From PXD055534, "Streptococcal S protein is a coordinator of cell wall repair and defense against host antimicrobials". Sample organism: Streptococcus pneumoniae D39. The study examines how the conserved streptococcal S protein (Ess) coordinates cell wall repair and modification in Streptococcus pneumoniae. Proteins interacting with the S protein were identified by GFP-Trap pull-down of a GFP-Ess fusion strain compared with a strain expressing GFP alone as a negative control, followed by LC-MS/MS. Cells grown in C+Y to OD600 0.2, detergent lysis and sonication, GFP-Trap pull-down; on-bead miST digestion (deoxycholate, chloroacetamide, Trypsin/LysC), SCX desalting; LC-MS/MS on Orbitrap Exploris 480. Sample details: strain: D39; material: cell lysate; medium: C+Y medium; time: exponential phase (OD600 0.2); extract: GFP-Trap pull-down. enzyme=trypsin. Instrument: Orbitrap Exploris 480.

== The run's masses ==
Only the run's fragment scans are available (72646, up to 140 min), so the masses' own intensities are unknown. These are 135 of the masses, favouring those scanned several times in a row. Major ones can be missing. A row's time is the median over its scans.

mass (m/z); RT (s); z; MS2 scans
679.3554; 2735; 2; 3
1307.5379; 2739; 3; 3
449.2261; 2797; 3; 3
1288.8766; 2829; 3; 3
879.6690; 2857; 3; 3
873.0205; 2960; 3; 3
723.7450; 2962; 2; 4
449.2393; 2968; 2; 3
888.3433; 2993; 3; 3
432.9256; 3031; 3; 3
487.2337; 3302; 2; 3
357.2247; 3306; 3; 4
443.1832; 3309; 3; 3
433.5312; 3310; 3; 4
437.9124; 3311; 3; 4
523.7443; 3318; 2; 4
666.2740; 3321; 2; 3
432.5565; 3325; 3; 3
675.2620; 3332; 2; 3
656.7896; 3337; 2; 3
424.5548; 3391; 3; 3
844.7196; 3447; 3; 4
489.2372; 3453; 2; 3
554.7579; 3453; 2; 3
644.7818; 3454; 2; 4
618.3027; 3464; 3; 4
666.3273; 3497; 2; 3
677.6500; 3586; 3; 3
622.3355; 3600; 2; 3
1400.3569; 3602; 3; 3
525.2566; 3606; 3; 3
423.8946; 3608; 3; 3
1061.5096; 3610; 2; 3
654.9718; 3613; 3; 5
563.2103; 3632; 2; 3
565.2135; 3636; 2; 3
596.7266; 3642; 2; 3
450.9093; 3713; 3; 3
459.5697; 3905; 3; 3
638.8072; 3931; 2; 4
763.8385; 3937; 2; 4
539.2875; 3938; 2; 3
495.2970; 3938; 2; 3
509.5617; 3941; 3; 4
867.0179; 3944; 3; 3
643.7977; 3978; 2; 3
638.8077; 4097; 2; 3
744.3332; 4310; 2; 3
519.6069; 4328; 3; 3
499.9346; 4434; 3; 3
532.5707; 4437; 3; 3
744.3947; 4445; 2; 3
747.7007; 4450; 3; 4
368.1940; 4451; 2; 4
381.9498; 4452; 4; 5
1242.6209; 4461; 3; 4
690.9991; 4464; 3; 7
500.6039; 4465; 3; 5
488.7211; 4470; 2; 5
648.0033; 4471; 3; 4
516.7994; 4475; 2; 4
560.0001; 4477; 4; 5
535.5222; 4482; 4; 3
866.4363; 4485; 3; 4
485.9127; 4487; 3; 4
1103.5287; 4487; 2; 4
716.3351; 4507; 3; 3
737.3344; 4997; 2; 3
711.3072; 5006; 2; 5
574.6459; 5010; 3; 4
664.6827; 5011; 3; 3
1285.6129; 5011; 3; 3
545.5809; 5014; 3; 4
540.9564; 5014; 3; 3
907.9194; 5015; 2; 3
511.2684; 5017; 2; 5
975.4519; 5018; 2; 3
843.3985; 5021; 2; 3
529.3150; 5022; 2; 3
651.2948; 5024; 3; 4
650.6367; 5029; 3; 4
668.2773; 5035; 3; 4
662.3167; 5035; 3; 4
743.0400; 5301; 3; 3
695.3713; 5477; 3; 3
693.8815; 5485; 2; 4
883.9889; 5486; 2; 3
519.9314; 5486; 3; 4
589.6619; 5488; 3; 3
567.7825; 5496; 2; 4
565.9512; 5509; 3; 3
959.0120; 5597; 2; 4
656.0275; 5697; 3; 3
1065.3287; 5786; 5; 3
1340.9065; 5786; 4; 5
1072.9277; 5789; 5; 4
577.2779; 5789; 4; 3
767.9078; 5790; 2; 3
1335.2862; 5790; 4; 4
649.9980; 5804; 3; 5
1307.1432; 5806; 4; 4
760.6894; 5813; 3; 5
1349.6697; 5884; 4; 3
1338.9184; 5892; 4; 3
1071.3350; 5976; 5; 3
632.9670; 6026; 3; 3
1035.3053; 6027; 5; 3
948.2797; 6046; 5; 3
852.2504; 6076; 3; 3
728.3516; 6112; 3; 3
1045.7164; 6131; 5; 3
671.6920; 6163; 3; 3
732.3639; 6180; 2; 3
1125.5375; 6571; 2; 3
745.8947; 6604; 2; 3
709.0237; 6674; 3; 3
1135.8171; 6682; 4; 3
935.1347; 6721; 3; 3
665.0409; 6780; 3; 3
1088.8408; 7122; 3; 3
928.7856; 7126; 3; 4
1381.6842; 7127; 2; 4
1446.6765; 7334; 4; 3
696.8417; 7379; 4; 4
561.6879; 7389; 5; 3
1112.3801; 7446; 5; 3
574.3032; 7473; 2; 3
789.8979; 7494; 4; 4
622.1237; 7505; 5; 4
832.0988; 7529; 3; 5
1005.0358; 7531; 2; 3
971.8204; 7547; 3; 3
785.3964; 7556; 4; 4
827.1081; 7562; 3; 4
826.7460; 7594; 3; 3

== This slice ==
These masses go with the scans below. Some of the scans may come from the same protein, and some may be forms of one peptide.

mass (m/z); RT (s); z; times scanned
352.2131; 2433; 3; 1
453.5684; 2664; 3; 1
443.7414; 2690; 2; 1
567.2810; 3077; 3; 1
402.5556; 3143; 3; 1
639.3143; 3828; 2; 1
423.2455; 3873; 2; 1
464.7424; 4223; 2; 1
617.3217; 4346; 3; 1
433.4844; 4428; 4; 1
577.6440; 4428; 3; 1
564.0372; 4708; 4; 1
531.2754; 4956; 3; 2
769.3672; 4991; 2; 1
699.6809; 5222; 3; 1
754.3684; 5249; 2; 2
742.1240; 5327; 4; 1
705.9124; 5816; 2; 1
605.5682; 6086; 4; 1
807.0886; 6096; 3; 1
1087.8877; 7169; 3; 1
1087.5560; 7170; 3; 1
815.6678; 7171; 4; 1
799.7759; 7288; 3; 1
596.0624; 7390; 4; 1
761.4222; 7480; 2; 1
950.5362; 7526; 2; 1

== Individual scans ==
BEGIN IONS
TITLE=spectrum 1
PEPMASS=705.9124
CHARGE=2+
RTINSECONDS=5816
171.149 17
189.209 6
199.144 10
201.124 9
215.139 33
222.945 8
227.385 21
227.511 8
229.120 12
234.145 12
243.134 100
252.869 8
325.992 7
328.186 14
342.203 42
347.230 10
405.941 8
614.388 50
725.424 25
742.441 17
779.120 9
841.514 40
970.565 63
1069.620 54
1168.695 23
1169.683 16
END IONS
Best match: LEVVEVQGPILSK, very strong
Fragment ions:
| m/z | ion |
|---|---|
| 243.134 | b2 |
| 970.565 | y9 |
| 1069.620 | y10 |
| 614.388 | y6 |
| 342.203 | b3 |
| 841.514 | y8 |
| 215.139 | a2 |
| 725.424 | y7-NH3 |
| 1168.695 | y11 |
| 742.441 | y7 |
| 171.149 | internal VV-CO |
| 328.186 | internal EVV |
| 229.120 | internal EV |
| 234.145 | y2 |
| 347.230 | y3 |
| 199.144 | internal VV |
| 201.124 | internal LS |

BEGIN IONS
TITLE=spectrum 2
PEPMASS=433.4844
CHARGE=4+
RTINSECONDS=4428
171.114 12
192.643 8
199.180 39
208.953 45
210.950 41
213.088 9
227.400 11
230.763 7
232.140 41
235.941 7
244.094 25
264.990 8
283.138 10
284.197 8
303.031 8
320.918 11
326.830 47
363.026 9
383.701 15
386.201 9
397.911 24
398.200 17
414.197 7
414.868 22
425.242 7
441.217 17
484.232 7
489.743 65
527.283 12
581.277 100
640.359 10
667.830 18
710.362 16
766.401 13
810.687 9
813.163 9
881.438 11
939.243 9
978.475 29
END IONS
Best match: LIGIGGELPDGKPHDGR, very strong
Fragment ions:
| m/z | ion |
|---|---|
| 581.277 | y5 |
| 489.743 | y9++ |
| 326.830 | y9+++ |
| 232.140 | y2 |
| 199.180 | a2 |
| 978.475 | y9 |
| 244.094 | internal GGE |
| 667.830 | y13++ |
| 441.217 | y8++ |
| 383.701 | y7++ |
| 766.401 | y7 |
| 171.114 | internal IG |
| 881.438 | y8 |
| 640.359 | b7 |
| 213.088 | internal PD |
| 284.197 | b3 |
| 484.232 | y4 |

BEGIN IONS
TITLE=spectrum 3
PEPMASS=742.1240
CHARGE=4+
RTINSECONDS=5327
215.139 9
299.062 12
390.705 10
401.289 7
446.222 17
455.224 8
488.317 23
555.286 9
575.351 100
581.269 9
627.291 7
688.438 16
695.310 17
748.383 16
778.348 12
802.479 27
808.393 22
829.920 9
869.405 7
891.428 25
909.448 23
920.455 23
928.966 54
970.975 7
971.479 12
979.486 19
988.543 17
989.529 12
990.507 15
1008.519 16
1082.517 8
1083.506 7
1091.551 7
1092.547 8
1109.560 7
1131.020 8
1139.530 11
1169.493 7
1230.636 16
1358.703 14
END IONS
Best match: LSENHNLTVTPTYHQNQGENISSLLR, very strong
Fragment ions:
| m/z | ion |
|---|---|
| 575.351 | y5 |
| 928.966 | y16++ |
| 802.479 | y7 |
| 891.428 | b8-H2O |
| 909.448 | b8 |
| 920.455 | y16-NH3++ |
| 488.317 | y4 |
| 808.393 | b7 |
| 979.486 | y17++ |
| 695.310 | b6 |
| 446.222 | b8-H2O++ |
| 988.543 | y9 |
| 1230.636 | y11 |
| 1008.519 | b9 |
| 688.438 | y6 |
| 748.383 | y13++ |
| 990.507 | b9-H2O |
| 1358.703 | y12 |
| 971.479 | y17-NH3++ iso1 |
| 1139.530 | b20++ |
| 581.269 | b5 |
| 555.286 | b10++ |
| 215.139 | internal LT |
| 829.920 | y14++ |
| 455.224 | b8++ |
| 1092.547 | b10-NH3 |
| 1131.020 | b20-NH3++ |
| 1082.517 | b19++ |
| 970.975 | y17-NH3++ |
| 1091.551 | b10-H2O |
| 401.289 | y3 |
| 1109.560 | b10 |
| 627.291 | internal PTYHQ |

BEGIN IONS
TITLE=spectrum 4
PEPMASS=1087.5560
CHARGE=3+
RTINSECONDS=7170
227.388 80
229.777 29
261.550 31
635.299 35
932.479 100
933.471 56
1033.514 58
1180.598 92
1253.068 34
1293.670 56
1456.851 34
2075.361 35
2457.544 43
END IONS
Best match: AFEEIEIGHIQTVTGAGGGVIFTPSISSQDAK with an M+1 precursor, weak
Fragment ions:
| m/z | ion |
|---|---|
| 932.479 | y9 |
| 1180.598 | y11 |
| 1033.514 | y10 |
| 1293.670 | y12 |
| 635.299 | y6 |

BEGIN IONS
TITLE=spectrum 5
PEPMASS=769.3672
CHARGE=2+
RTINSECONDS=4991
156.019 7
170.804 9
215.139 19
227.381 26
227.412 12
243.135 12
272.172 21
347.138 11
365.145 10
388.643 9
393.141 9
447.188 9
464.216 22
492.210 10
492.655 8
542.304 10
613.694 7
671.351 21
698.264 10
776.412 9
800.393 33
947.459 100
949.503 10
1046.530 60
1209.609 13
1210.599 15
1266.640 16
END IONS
Best match: VGDGYVFEENGVPR, very strong
Fragment ions:
| m/z | ion |
|---|---|
| 947.459 | y8 |
| 1046.530 | y9 |
| 800.393 | y7 |
| 464.216 | a5 |
| 272.172 | y2 |
| 671.351 | y6 |
| 492.210 | b5 |
| 542.304 | y5 |
| 393.141 | internal GDGY |

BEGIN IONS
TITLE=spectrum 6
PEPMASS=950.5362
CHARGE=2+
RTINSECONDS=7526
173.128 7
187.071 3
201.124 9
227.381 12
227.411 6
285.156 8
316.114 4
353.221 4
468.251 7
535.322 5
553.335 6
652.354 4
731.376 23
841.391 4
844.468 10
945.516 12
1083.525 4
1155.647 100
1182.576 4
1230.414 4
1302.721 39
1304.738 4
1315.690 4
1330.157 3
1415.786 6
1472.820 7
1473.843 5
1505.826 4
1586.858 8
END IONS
Best match: SLLNGLFPLTIGGGIGQSR, very strong
Fragment ions:
| m/z | ion |
|---|---|
| 1155.647 | y12 |
| 1302.721 | y13 |
| 731.376 | y8 |
| 945.516 | y10 |
| 844.468 | y9 |
| 201.124 | b2 |
| 285.156 | internal LNG |
| 1586.858 | y16 |
| 1472.820 | y15 |
| 468.251 | b5-NH3 |
| 173.128 | a2 |
| 1415.786 | y14 |

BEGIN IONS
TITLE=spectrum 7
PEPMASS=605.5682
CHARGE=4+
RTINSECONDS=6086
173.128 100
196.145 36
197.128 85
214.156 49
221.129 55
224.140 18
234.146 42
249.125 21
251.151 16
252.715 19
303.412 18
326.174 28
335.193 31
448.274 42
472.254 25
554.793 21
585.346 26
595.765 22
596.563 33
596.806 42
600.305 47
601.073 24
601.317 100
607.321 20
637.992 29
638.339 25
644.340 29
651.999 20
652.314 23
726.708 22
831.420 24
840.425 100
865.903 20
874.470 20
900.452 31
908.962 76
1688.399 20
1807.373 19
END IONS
Best match: QITFIHTEELVERYPDLTSK, strong
Fragment ions:
| m/z | ion |
|---|---|
| 601.317 | parent-NH3++++ |
| 840.425 | y14++ |
| 908.962 | y15++ |
| 221.129 | internal TF-CO |
| 214.156 | a2 |
| 448.274 | y4 |
| 234.146 | y2 |
| 900.452 | y15-NH3++ |
| 335.193 | y3 |
| 326.174 | b3-NH3 |
| 585.346 | b5-H2O |
| 472.254 | b4-H2O |
| 601.073 | parent-H2O++++ |
| 831.420 | y14-H2O++ |
| 726.708 | y18+++ |
| 249.125 | internal TF |
| 554.793 | y9++ |
| 224.140 | b2-H2O |
| 251.151 | internal IH |

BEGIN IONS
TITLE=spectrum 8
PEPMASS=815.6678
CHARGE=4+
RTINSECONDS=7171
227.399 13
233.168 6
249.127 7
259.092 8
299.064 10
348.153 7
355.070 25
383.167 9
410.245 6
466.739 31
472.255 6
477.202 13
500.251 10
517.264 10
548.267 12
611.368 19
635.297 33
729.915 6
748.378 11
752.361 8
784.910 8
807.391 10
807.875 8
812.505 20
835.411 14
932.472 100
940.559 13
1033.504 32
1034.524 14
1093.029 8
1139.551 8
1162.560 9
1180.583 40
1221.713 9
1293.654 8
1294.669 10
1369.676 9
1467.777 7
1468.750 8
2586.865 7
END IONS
Best match: AFEEIEIGHIQTVTGAGGGVIFTPSISSQDAK, strong
Fragment ions:
| m/z | ion |
|---|---|
| 932.472 | y9 |
| 1180.583 | y11 |
| 635.297 | y6 |
| 1033.504 | y10 |
| 466.739 | y9++ |
| 835.411 | y8 |
| 477.202 | b4 |
| 548.267 | y5 |
| 748.378 | y7 |
| 517.264 | y10++ |
| 1162.560 | y11-H2O |
| 1293.654 | y12 |
| 1139.551 | b10 |
| 784.910 | b14++ |
| 259.092 | internal EE |
| 1467.777 | b13 |
| 348.153 | b3 |

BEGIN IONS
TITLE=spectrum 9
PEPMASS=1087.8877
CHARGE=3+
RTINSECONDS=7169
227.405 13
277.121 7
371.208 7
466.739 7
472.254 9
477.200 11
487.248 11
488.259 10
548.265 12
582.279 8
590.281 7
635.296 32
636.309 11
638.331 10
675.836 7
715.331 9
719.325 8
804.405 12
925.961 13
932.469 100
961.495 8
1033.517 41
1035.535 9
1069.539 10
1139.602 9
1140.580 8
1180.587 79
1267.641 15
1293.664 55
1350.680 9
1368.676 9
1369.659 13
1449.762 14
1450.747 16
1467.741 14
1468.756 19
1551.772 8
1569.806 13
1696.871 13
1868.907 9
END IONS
Best match: AFEEIEIGHIQTVTGAGGGVIFTPSISSQDAK with an M+2 precursor, strong
Fragment ions:
| m/z | ion |
|---|---|
| 932.469 | y9 |
| 1180.587 | y11 |
| 1293.664 | y12 |
| 1033.517 | y10 |
| 635.296 | y6 |
| 1468.756 | b13 iso1 |
| 1450.747 | b13-NH3 |
| 1267.641 | b11 |
| 1467.741 | b13 |
| 1449.762 | y14 |
| 1696.871 | b16 |
| 925.961 | b19-NH3++ |
| 804.405 | b15-H2O++ |
| 548.265 | y5 |
| 477.200 | b4 |
| 638.331 | y12-H2O++ |
| 1368.676 | b12 |
| 1350.680 | b12-H2O |
| 1551.772 | b14-NH3 |
| 719.325 | b6 |
| 582.279 | y11-NH3++ |
| 466.739 | y9++ |
| 590.281 | b5 |
| 675.836 | b12-H2O++ |

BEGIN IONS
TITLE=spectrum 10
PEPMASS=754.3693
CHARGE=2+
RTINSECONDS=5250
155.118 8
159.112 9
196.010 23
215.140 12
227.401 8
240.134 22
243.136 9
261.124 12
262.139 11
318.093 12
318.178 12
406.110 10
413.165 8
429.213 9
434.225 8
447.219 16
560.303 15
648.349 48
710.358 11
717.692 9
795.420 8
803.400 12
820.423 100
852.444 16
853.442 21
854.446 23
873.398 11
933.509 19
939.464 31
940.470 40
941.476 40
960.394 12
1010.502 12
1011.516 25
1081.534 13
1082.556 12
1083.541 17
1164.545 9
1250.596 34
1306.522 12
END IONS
Best match: ASVSDDLPYLENGK, strong
Fragment ions:
| m/z | ion |
|---|---|
| 820.423 | y7 |
| 1250.596 | y11 |
| 240.134 | b3-H2O |
| 933.509 | y8 |
| 447.219 | y4 |
| 560.303 | y5 |
| 318.178 | y3 |
| 318.093 | internal SDD |
| 803.400 | y7-NH3 |
| 429.213 | y4-H2O |

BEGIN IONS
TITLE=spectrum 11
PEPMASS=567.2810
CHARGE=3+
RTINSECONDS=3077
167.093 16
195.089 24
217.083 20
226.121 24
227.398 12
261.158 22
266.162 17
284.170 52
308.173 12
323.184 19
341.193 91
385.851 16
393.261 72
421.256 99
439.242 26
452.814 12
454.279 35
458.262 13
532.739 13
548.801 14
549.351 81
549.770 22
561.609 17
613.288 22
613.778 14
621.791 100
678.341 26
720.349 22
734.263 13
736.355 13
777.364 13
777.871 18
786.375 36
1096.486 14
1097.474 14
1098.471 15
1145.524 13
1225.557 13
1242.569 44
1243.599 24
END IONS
Best match: KTDLPSSDREFYNK, strong
Fragment ions:
| m/z | ion |
|---|---|
| 621.791 | y10++ |
| 1242.569 | y10 |
| 786.375 | y13++ |
| 678.341 | y11++ |
| 261.158 | y2 |
| 613.288 | y10-NH3++ |
| 720.349 | b12++ |
| 777.871 | y13-NH3++ |
| 561.609 | parent-NH3+++ |
| 1225.557 | y10-NH3 |
| 1145.524 | y9 |
| 458.262 | b4 |
| 777.364 | b13++ |

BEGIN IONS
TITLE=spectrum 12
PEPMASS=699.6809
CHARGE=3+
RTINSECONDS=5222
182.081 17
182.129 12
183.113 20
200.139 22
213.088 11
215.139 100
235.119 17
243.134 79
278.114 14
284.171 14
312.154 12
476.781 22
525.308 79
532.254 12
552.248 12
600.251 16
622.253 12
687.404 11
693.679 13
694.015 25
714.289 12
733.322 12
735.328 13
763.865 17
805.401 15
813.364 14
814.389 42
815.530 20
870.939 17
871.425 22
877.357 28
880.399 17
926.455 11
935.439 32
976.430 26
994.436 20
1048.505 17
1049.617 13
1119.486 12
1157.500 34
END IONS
Best match: QVEITGDEDRLELEWHK, strong
Fragment ions:
| m/z | ion |
|---|---|
| 814.389 | b14++ |
| 935.439 | y15++ |
| 694.015 | parent-NH3+++ |
| 200.139 | a2 |
| 870.939 | y14++ |
| 763.865 | y12++ |
| 805.401 | b14-H2O++ |
| 284.171 | y2 |
| 693.679 | parent-H2O+++ |
| 926.455 | y15-H2O++ |

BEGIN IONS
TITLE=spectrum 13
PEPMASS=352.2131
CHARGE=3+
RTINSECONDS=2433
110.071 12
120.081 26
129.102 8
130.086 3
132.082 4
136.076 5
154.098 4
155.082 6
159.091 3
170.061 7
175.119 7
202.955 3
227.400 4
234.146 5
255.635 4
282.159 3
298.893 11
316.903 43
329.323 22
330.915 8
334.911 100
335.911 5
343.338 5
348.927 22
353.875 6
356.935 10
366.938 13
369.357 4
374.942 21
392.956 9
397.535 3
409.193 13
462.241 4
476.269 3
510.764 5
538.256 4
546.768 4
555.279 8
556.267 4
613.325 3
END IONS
Best match: KVTLHLESK, strong
Fragment ions:
| m/z | ion |
|---|---|
| 110.071 | imm. H |
| 129.102 | y1-H2O |
| 234.146 | y2 |
| 476.269 | y4 |
| 613.325 | y5 |
| 130.086 | y1-NH3 |

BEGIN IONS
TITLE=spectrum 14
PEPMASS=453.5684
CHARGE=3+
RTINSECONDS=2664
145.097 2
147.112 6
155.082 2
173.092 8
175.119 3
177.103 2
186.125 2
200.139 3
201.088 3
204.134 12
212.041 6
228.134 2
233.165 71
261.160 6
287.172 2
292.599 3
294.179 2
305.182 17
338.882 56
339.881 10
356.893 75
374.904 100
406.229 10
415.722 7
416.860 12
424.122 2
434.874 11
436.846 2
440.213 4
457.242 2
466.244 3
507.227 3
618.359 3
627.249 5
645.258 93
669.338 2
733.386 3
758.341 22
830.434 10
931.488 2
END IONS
Best match: AENLTPDEVSKR, strong
Fragment ions:
| m/z | ion |
|---|---|
| 830.434 | y7 |
| 173.092 | a2 |
| 415.722 | y7++ |
| 201.088 | b2 |
| 733.386 | y6 |
| 618.359 | y5 |
| 466.244 | y8++ |
| 175.119 | y1 |
| 931.488 | y8 |
| 457.242 | y8-H2O++ |

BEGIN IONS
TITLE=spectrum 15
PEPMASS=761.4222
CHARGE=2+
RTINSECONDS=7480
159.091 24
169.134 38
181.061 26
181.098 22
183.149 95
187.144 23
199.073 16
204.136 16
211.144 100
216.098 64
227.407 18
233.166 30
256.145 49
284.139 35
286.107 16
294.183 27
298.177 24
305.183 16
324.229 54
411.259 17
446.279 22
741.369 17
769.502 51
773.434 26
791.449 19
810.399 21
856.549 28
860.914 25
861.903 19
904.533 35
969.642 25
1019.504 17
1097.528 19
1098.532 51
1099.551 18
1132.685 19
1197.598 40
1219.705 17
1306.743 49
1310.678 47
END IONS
Best match: SQSSYLSPLLWLK, moderate
Fragment ions:
| m/z | ion |
|---|---|
| 216.098 | b2 |
| 324.229 | internal PLL |
| 769.502 | y6 |
| 1306.743 | y11 |
| 159.091 | imm. W |
| 298.177 | internal LSP |
| 446.279 | y3 |
| 1132.685 | y9 |
| 411.259 | internal LSPL |
| 1219.705 | y10 |
| 199.073 | b2-NH3 |
| 286.107 | b3-NH3 |

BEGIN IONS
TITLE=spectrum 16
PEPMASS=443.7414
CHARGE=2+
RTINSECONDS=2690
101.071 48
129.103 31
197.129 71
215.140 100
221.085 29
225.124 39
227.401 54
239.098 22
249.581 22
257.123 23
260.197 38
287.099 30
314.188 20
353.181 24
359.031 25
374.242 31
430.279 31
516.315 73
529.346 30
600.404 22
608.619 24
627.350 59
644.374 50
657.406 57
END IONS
Best match: NDGAVALAR, very strong
Fragment ions:
| m/z | ion |
|---|---|
| 657.406 | y7 |
| 430.279 | y4 |
| 529.346 | y5 |
| 287.099 | b3 |

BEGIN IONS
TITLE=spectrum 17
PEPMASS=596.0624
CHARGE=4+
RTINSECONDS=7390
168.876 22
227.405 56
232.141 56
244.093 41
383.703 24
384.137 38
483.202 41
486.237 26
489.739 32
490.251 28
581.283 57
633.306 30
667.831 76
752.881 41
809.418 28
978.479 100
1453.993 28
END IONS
Compared with scan 2, the neutral mass is about 650.31 Da heavier. The peaks in common include scan 2's y2, y5, y7++, y9, y9++ and y13++.
Best match: EFGAVFLIGIGGELPDGKPHDGR, strong
Fragment ions:
| m/z | ion |
|---|---|
| 978.479 | y9 |
| 667.831 | y13++ |
| 581.283 | y5 |
| 232.141 | y2 |
| 244.093 | internal GGE |
| 752.881 | y15++ |
| 489.739 | y9++ |
| 633.306 | b6-H2O |
| 809.418 | y16++ |
| 486.237 | b5-H2O |
| 383.703 | y7++ |

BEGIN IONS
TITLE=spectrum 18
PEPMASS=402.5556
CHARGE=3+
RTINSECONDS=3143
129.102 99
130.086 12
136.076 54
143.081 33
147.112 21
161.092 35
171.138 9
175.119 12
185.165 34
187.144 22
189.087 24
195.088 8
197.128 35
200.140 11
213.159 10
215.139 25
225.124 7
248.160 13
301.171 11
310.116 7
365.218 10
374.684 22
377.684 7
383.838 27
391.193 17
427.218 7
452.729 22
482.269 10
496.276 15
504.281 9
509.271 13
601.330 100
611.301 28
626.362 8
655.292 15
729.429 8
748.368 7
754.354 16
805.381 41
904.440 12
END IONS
Best match: ELYAKPLSER, very strong
Fragment ions:
| m/z | ion |
|---|---|
| 601.330 | y5 |
| 136.076 | imm. Y |
| 215.139 | a2 |
| 391.193 | y3 |
| 175.119 | y1 |
| 301.171 | y5++ |
| 365.218 | y6++ |
| 482.269 | y8++ |
| 504.281 | y4 |
| 729.429 | y6 |
| 427.218 | internal PLSE |
| 225.124 | b2-H2O |

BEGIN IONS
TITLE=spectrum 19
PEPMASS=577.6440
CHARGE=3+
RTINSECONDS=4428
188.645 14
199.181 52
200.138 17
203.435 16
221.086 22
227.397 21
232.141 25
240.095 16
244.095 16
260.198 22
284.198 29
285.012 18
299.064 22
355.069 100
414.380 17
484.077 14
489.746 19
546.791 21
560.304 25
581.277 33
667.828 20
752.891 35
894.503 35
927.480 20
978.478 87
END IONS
Same neutral mass as scan 2, in a different charge state and at about the same time. The peaks in common include that scan's b3, y2, y5, y9, y9++ and y13++.
Best match: LIGIGGELPDGKPHDGR, strong
Fragment ions:
| m/z | ion |
|---|---|
| 978.478 | y9 |
| 199.181 | a2 |
| 581.277 | y5 |
| 284.198 | b3 |
| 232.141 | y2 |
| 667.828 | y13++ |
| 489.746 | y9++ |
| 244.095 | internal GGE |

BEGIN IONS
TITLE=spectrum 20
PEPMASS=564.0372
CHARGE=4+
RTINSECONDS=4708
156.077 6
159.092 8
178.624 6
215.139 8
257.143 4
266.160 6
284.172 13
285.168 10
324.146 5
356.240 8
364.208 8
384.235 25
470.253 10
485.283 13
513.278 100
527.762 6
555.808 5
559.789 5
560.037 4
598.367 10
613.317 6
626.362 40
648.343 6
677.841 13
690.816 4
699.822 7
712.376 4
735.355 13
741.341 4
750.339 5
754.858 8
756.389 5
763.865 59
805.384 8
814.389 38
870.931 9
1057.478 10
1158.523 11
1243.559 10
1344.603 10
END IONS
Compared with scan 12, this peptide measures about 156.10 Da heavier. Recurring here: scan 12's y2, y12++ and y14++.
Best match: RQVEITGDEDRLELEWHK, very strong
Fragment ions:
| m/z | ion |
|---|---|
| 513.278 | b4 |
| 763.865 | y12++ |
| 626.362 | b5 |
| 814.389 | y13++ |
| 384.235 | b3 |
| 735.355 | y11++ |
| 485.283 | a4 |
| 284.172 | y2 |
| 677.841 | y10++ |
| 470.253 | y3 |
| 285.168 | b2 |
| 598.367 | a5 |
| 870.931 | y14++ |
| 364.208 | b6++ |
| 159.092 | imm. W |
| 356.240 | a3 |
| 754.858 | y12-H2O++ |
| 805.384 | y13-H2O++ |
| 215.139 | internal IT |
| 613.317 | y9++ |
| 266.160 | y2-H2O |
| 555.808 | y8++ |
| 324.146 | internal WH |
| 712.376 | y5 |
| 257.143 | b4++ |

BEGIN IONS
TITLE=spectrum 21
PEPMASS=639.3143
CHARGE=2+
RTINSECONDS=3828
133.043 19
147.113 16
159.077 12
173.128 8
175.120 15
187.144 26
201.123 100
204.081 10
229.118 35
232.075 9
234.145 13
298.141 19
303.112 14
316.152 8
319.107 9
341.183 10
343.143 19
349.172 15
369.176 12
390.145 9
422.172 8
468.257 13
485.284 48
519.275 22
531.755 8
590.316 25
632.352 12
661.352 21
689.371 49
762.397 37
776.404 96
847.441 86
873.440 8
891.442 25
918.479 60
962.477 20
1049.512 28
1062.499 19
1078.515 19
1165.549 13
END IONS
Best match: DLSAETAAGIDSK, very strong
Fragment ions:
| m/z | ion |
|---|---|
| 201.123 | a2 |
| 762.397 | y8 |
| 229.118 | b2 |
| 1049.512 | y11 |
| 891.442 | y9 |
| 590.316 | y6 |
| 519.275 | y5 |
| 661.352 | y7 |
| 962.477 | y10 |
| 298.141 | b3-H2O |
| 147.113 | y1 |
| 349.172 | y3 |
| 234.145 | y2 |
| 159.077 | internal SA |
| 369.176 | b4-H2O |
| 873.440 | y9-H2O |
| 316.152 | b3 |

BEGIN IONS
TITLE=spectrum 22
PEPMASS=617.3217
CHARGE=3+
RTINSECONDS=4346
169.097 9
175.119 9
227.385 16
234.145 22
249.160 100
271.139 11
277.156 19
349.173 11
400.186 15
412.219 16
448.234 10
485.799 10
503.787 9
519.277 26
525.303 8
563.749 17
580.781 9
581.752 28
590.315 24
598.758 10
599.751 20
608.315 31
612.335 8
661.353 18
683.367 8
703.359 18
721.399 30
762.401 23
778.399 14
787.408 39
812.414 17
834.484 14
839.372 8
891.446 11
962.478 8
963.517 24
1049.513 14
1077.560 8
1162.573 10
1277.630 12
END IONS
Compared with scan 21, this peptide measures about 572.33 Da heavier. The peaks in common include that scan's y3, y5, y6, y7, y8, y9, y10 and y11.
Best match: YIPAKDLSAETAAGIDSK, very strong
Fragment ions:
| m/z | ion |
|---|---|
| 249.160 | a2 |
| 787.408 | y16++ |
| 519.277 | y5 |
| 590.315 | y6 |
| 762.401 | y8 |
| 234.145 | y2 |
| 277.156 | b2 |
| 661.353 | y7 |
| 703.359 | y14++ |
| 412.219 | internal PAKD |
| 778.399 | y16-H2O++ |
| 1049.513 | y11 |
| 1277.630 | y13 |
| 891.446 | y9 |
| 349.173 | y3 |
| 169.097 | internal PA |
| 612.335 | internal PAKDLS |
| 962.478 | y10 |
| 525.303 | internal PAKDL |

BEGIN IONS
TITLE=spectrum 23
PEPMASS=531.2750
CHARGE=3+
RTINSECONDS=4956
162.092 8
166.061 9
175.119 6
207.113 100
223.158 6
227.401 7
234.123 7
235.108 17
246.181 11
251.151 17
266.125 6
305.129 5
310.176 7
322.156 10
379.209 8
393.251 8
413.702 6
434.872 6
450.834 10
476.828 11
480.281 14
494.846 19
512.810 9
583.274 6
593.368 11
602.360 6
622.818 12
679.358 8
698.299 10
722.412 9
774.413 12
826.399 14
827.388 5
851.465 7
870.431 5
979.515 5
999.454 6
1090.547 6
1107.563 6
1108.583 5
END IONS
Best match: SFIHQQEEISFVK, very strong
Fragment ions:
| m/z | ion |
|---|---|
| 207.113 | a2 |
| 235.108 | b2 |
| 251.151 | internal IH |
| 480.281 | y4 |
| 622.818 | y10++ |
| 246.181 | y2 |
| 593.368 | y5 |
| 722.412 | y6 |
| 393.251 | y3 |
| 379.209 | internal IHQ |
| 679.358 | y11++ |
| 234.123 | b4-H2O++ |
| 851.465 | y7 |
| 1107.563 | y9 |
| 1090.547 | y9-NH3 |
| 266.125 | internal HQ |
| 999.454 | b8 |
| 223.158 | internal IH-CO |
| 979.515 | y8 |

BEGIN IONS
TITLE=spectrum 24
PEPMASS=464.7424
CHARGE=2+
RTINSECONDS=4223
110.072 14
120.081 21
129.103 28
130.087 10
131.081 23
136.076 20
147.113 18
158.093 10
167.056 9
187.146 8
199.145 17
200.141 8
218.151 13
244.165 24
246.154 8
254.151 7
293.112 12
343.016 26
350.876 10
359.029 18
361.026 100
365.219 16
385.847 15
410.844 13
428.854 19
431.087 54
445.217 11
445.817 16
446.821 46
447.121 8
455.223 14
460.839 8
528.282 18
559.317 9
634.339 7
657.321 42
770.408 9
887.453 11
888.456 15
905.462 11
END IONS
Best match: no reliable match

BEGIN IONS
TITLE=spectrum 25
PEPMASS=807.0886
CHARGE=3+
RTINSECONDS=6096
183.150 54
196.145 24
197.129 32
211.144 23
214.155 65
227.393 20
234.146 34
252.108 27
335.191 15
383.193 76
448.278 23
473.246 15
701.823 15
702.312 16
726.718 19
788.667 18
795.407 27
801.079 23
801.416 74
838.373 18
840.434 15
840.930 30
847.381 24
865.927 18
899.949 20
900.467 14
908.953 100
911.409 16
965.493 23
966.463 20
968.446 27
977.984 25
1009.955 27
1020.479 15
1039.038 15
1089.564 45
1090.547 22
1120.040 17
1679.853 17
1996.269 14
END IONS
The same neutral mass as scan 7, in a different charge state and at about the same time. The peaks in common include scan 7's y2, y3, y4, y14++ and y15++.
Best match: QITFIHTEELVERYPDLTSK, strong
Fragment ions:
| m/z | ion |
|---|---|
| 908.953 | y15++ |
| 801.416 | parent-NH3+++ |
| 214.155 | a2 |
| 1089.564 | y18++ |
| 234.146 | y2 |
| 840.930 | y14++ iso1 |
| 977.984 | b16-NH3++ |
| 448.278 | y4 |
| 965.493 | y16++ |
| 801.079 | parent-H2O+++ |
| 1090.547 | y9-H2O |
| 899.949 | y15-H2O++ |
| 1679.853 | y14 |
| 335.191 | y3 |
| 840.434 | y14++ |
| 473.246 | b4-NH3 |
| 1039.038 | y17++ |

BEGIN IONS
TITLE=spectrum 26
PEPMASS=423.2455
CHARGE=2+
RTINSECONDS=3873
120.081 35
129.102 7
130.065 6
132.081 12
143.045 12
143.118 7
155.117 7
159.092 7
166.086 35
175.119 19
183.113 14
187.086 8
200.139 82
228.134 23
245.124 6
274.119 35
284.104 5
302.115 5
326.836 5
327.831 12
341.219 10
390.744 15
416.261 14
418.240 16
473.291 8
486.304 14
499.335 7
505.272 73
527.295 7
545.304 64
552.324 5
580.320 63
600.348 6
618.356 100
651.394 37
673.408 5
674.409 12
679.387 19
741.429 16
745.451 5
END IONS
Best match: NLLSGVSR, strong
Fragment ions:
| m/z | ion |
|---|---|
| 618.356 | y6 |
| 200.139 | a2 |
| 505.272 | y5 |
| 228.134 | b2 |
| 175.119 | y1 |
| 418.240 | y4 |
| 341.219 | b3 |
| 245.124 | y2-NH3 |
| 600.348 | y6-H2O |

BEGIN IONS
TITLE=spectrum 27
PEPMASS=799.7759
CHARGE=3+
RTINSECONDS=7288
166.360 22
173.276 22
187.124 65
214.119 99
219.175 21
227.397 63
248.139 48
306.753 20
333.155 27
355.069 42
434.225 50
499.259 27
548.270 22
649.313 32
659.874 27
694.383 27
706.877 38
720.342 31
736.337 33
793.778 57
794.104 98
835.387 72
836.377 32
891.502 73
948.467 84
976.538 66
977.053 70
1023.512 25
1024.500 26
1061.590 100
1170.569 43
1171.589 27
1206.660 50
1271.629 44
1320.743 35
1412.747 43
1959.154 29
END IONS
Best match: QFGLAVPRPASVIILDATNGETK, strong
Fragment ions:
| m/z | ion |
|---|---|
| 1061.590 | y21++ |
| 794.104 | parent-NH3+++ |
| 948.467 | y9 |
| 891.502 | y17++ |
| 835.387 | y8 |
| 976.538 | y19++ |
| 793.778 | parent-H2O+++ |
| 1206.660 | b12-NH3 |
| 434.225 | y4 |
| 248.139 | a2 |
| 649.313 | y6 |
| 720.342 | y7 |
| 499.259 | b5-H2O |
| 659.874 | b13-H2O++ |
| 333.155 | b3 |
| 548.270 | y5 |

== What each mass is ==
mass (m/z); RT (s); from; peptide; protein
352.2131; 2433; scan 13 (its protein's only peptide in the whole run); KVTLHLESK; rpmG1 (rests on one peptide)
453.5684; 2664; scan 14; AENLTPDEVSKR; phtD
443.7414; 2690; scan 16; NDGAVALAR; a variant or close relative of phtD
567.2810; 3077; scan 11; KTDLPSSDREFYNK; phtD
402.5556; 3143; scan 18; ELYAKPLSER; phtD
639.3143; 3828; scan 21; DLSAETAAGIDSK; phtD
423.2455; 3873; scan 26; NLLSGVSR; Uncharacterized protein (A0A0H2ZMJ2)
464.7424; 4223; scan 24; not assigned; -
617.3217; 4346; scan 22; YIPAKDLSAETAAGIDSK; phtD
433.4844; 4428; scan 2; LIGIGGELPDGKPHDGR; asnA
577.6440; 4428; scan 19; LIGIGGELPDGKPHDGR; asnA
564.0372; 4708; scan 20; RQVEITGDEDRLELEWHK; asnA
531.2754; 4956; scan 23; SFIHQQEEISFVK; asnA
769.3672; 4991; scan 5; VGDGYVFEENGVPR; phtD
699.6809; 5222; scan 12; QVEITGDEDRLELEWHK; asnA
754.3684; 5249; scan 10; ASVSDDLPYLENGK; Cell shape-determining protein (A0A0H2ZR55)
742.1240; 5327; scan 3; LSENHNLTVTPTYHQNQGENISSLLR; phtD
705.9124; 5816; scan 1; LEVVEVQGPILSK; asnA
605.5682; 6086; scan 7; QITFIHTEELVERYPDLTSK; asnA
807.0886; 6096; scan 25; QITFIHTEELVERYPDLTSK; asnA
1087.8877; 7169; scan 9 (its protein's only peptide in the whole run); AFEEIEIGHIQTVTGAGGGVIFTPSISSQDAK with an M+2 precursor; purR (rests on one peptide)
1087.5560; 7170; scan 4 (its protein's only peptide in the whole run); AFEEIEIGHIQTVTGAGGGVIFTPSISSQDAK with an M+1 precursor (uncertain); purR, if the peptide is right (rests on one peptide)
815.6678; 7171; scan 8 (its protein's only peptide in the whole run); AFEEIEIGHIQTVTGAGGGVIFTPSISSQDAK; purR (rests on one peptide)
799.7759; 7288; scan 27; QFGLAVPRPASVIILDATNGETK; Cell shape-determining protein (A0A0H2ZR55)
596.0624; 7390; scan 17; EFGAVFLIGIGGELPDGKPHDGR; asnA
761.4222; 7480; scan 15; SQSSYLSPLLWLK (uncertain); Uncharacterized protein (A0A0H2ZMJ2), if the peptide is right
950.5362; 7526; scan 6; SLLNGLFPLTIGGGIGQSR; asnA

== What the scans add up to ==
- Scans 1, 2, 6, 7, 12, 17, 19, 20, 23 and 25: 8 peptides of Aspartate--ammonia ligase (asnA, Q04IJ8). These scans cover residues 4-16, 27-39, 164-183, 192-214 and 263-299 of its 330 residues.
- Scans 3, 5, 11, 14, 16, 18, 21 and 22: 8 peptides of Pneumococcal histidine triad protein D (phtD, A0A0H2ZP82) or of its close relatives.
- Scans 10 and 27: 2 peptides of Cell shape-determining protein (SPD_1380, A0A0H2ZR55). These scans cover residues 263-285 and 500-513 of its 531 residues.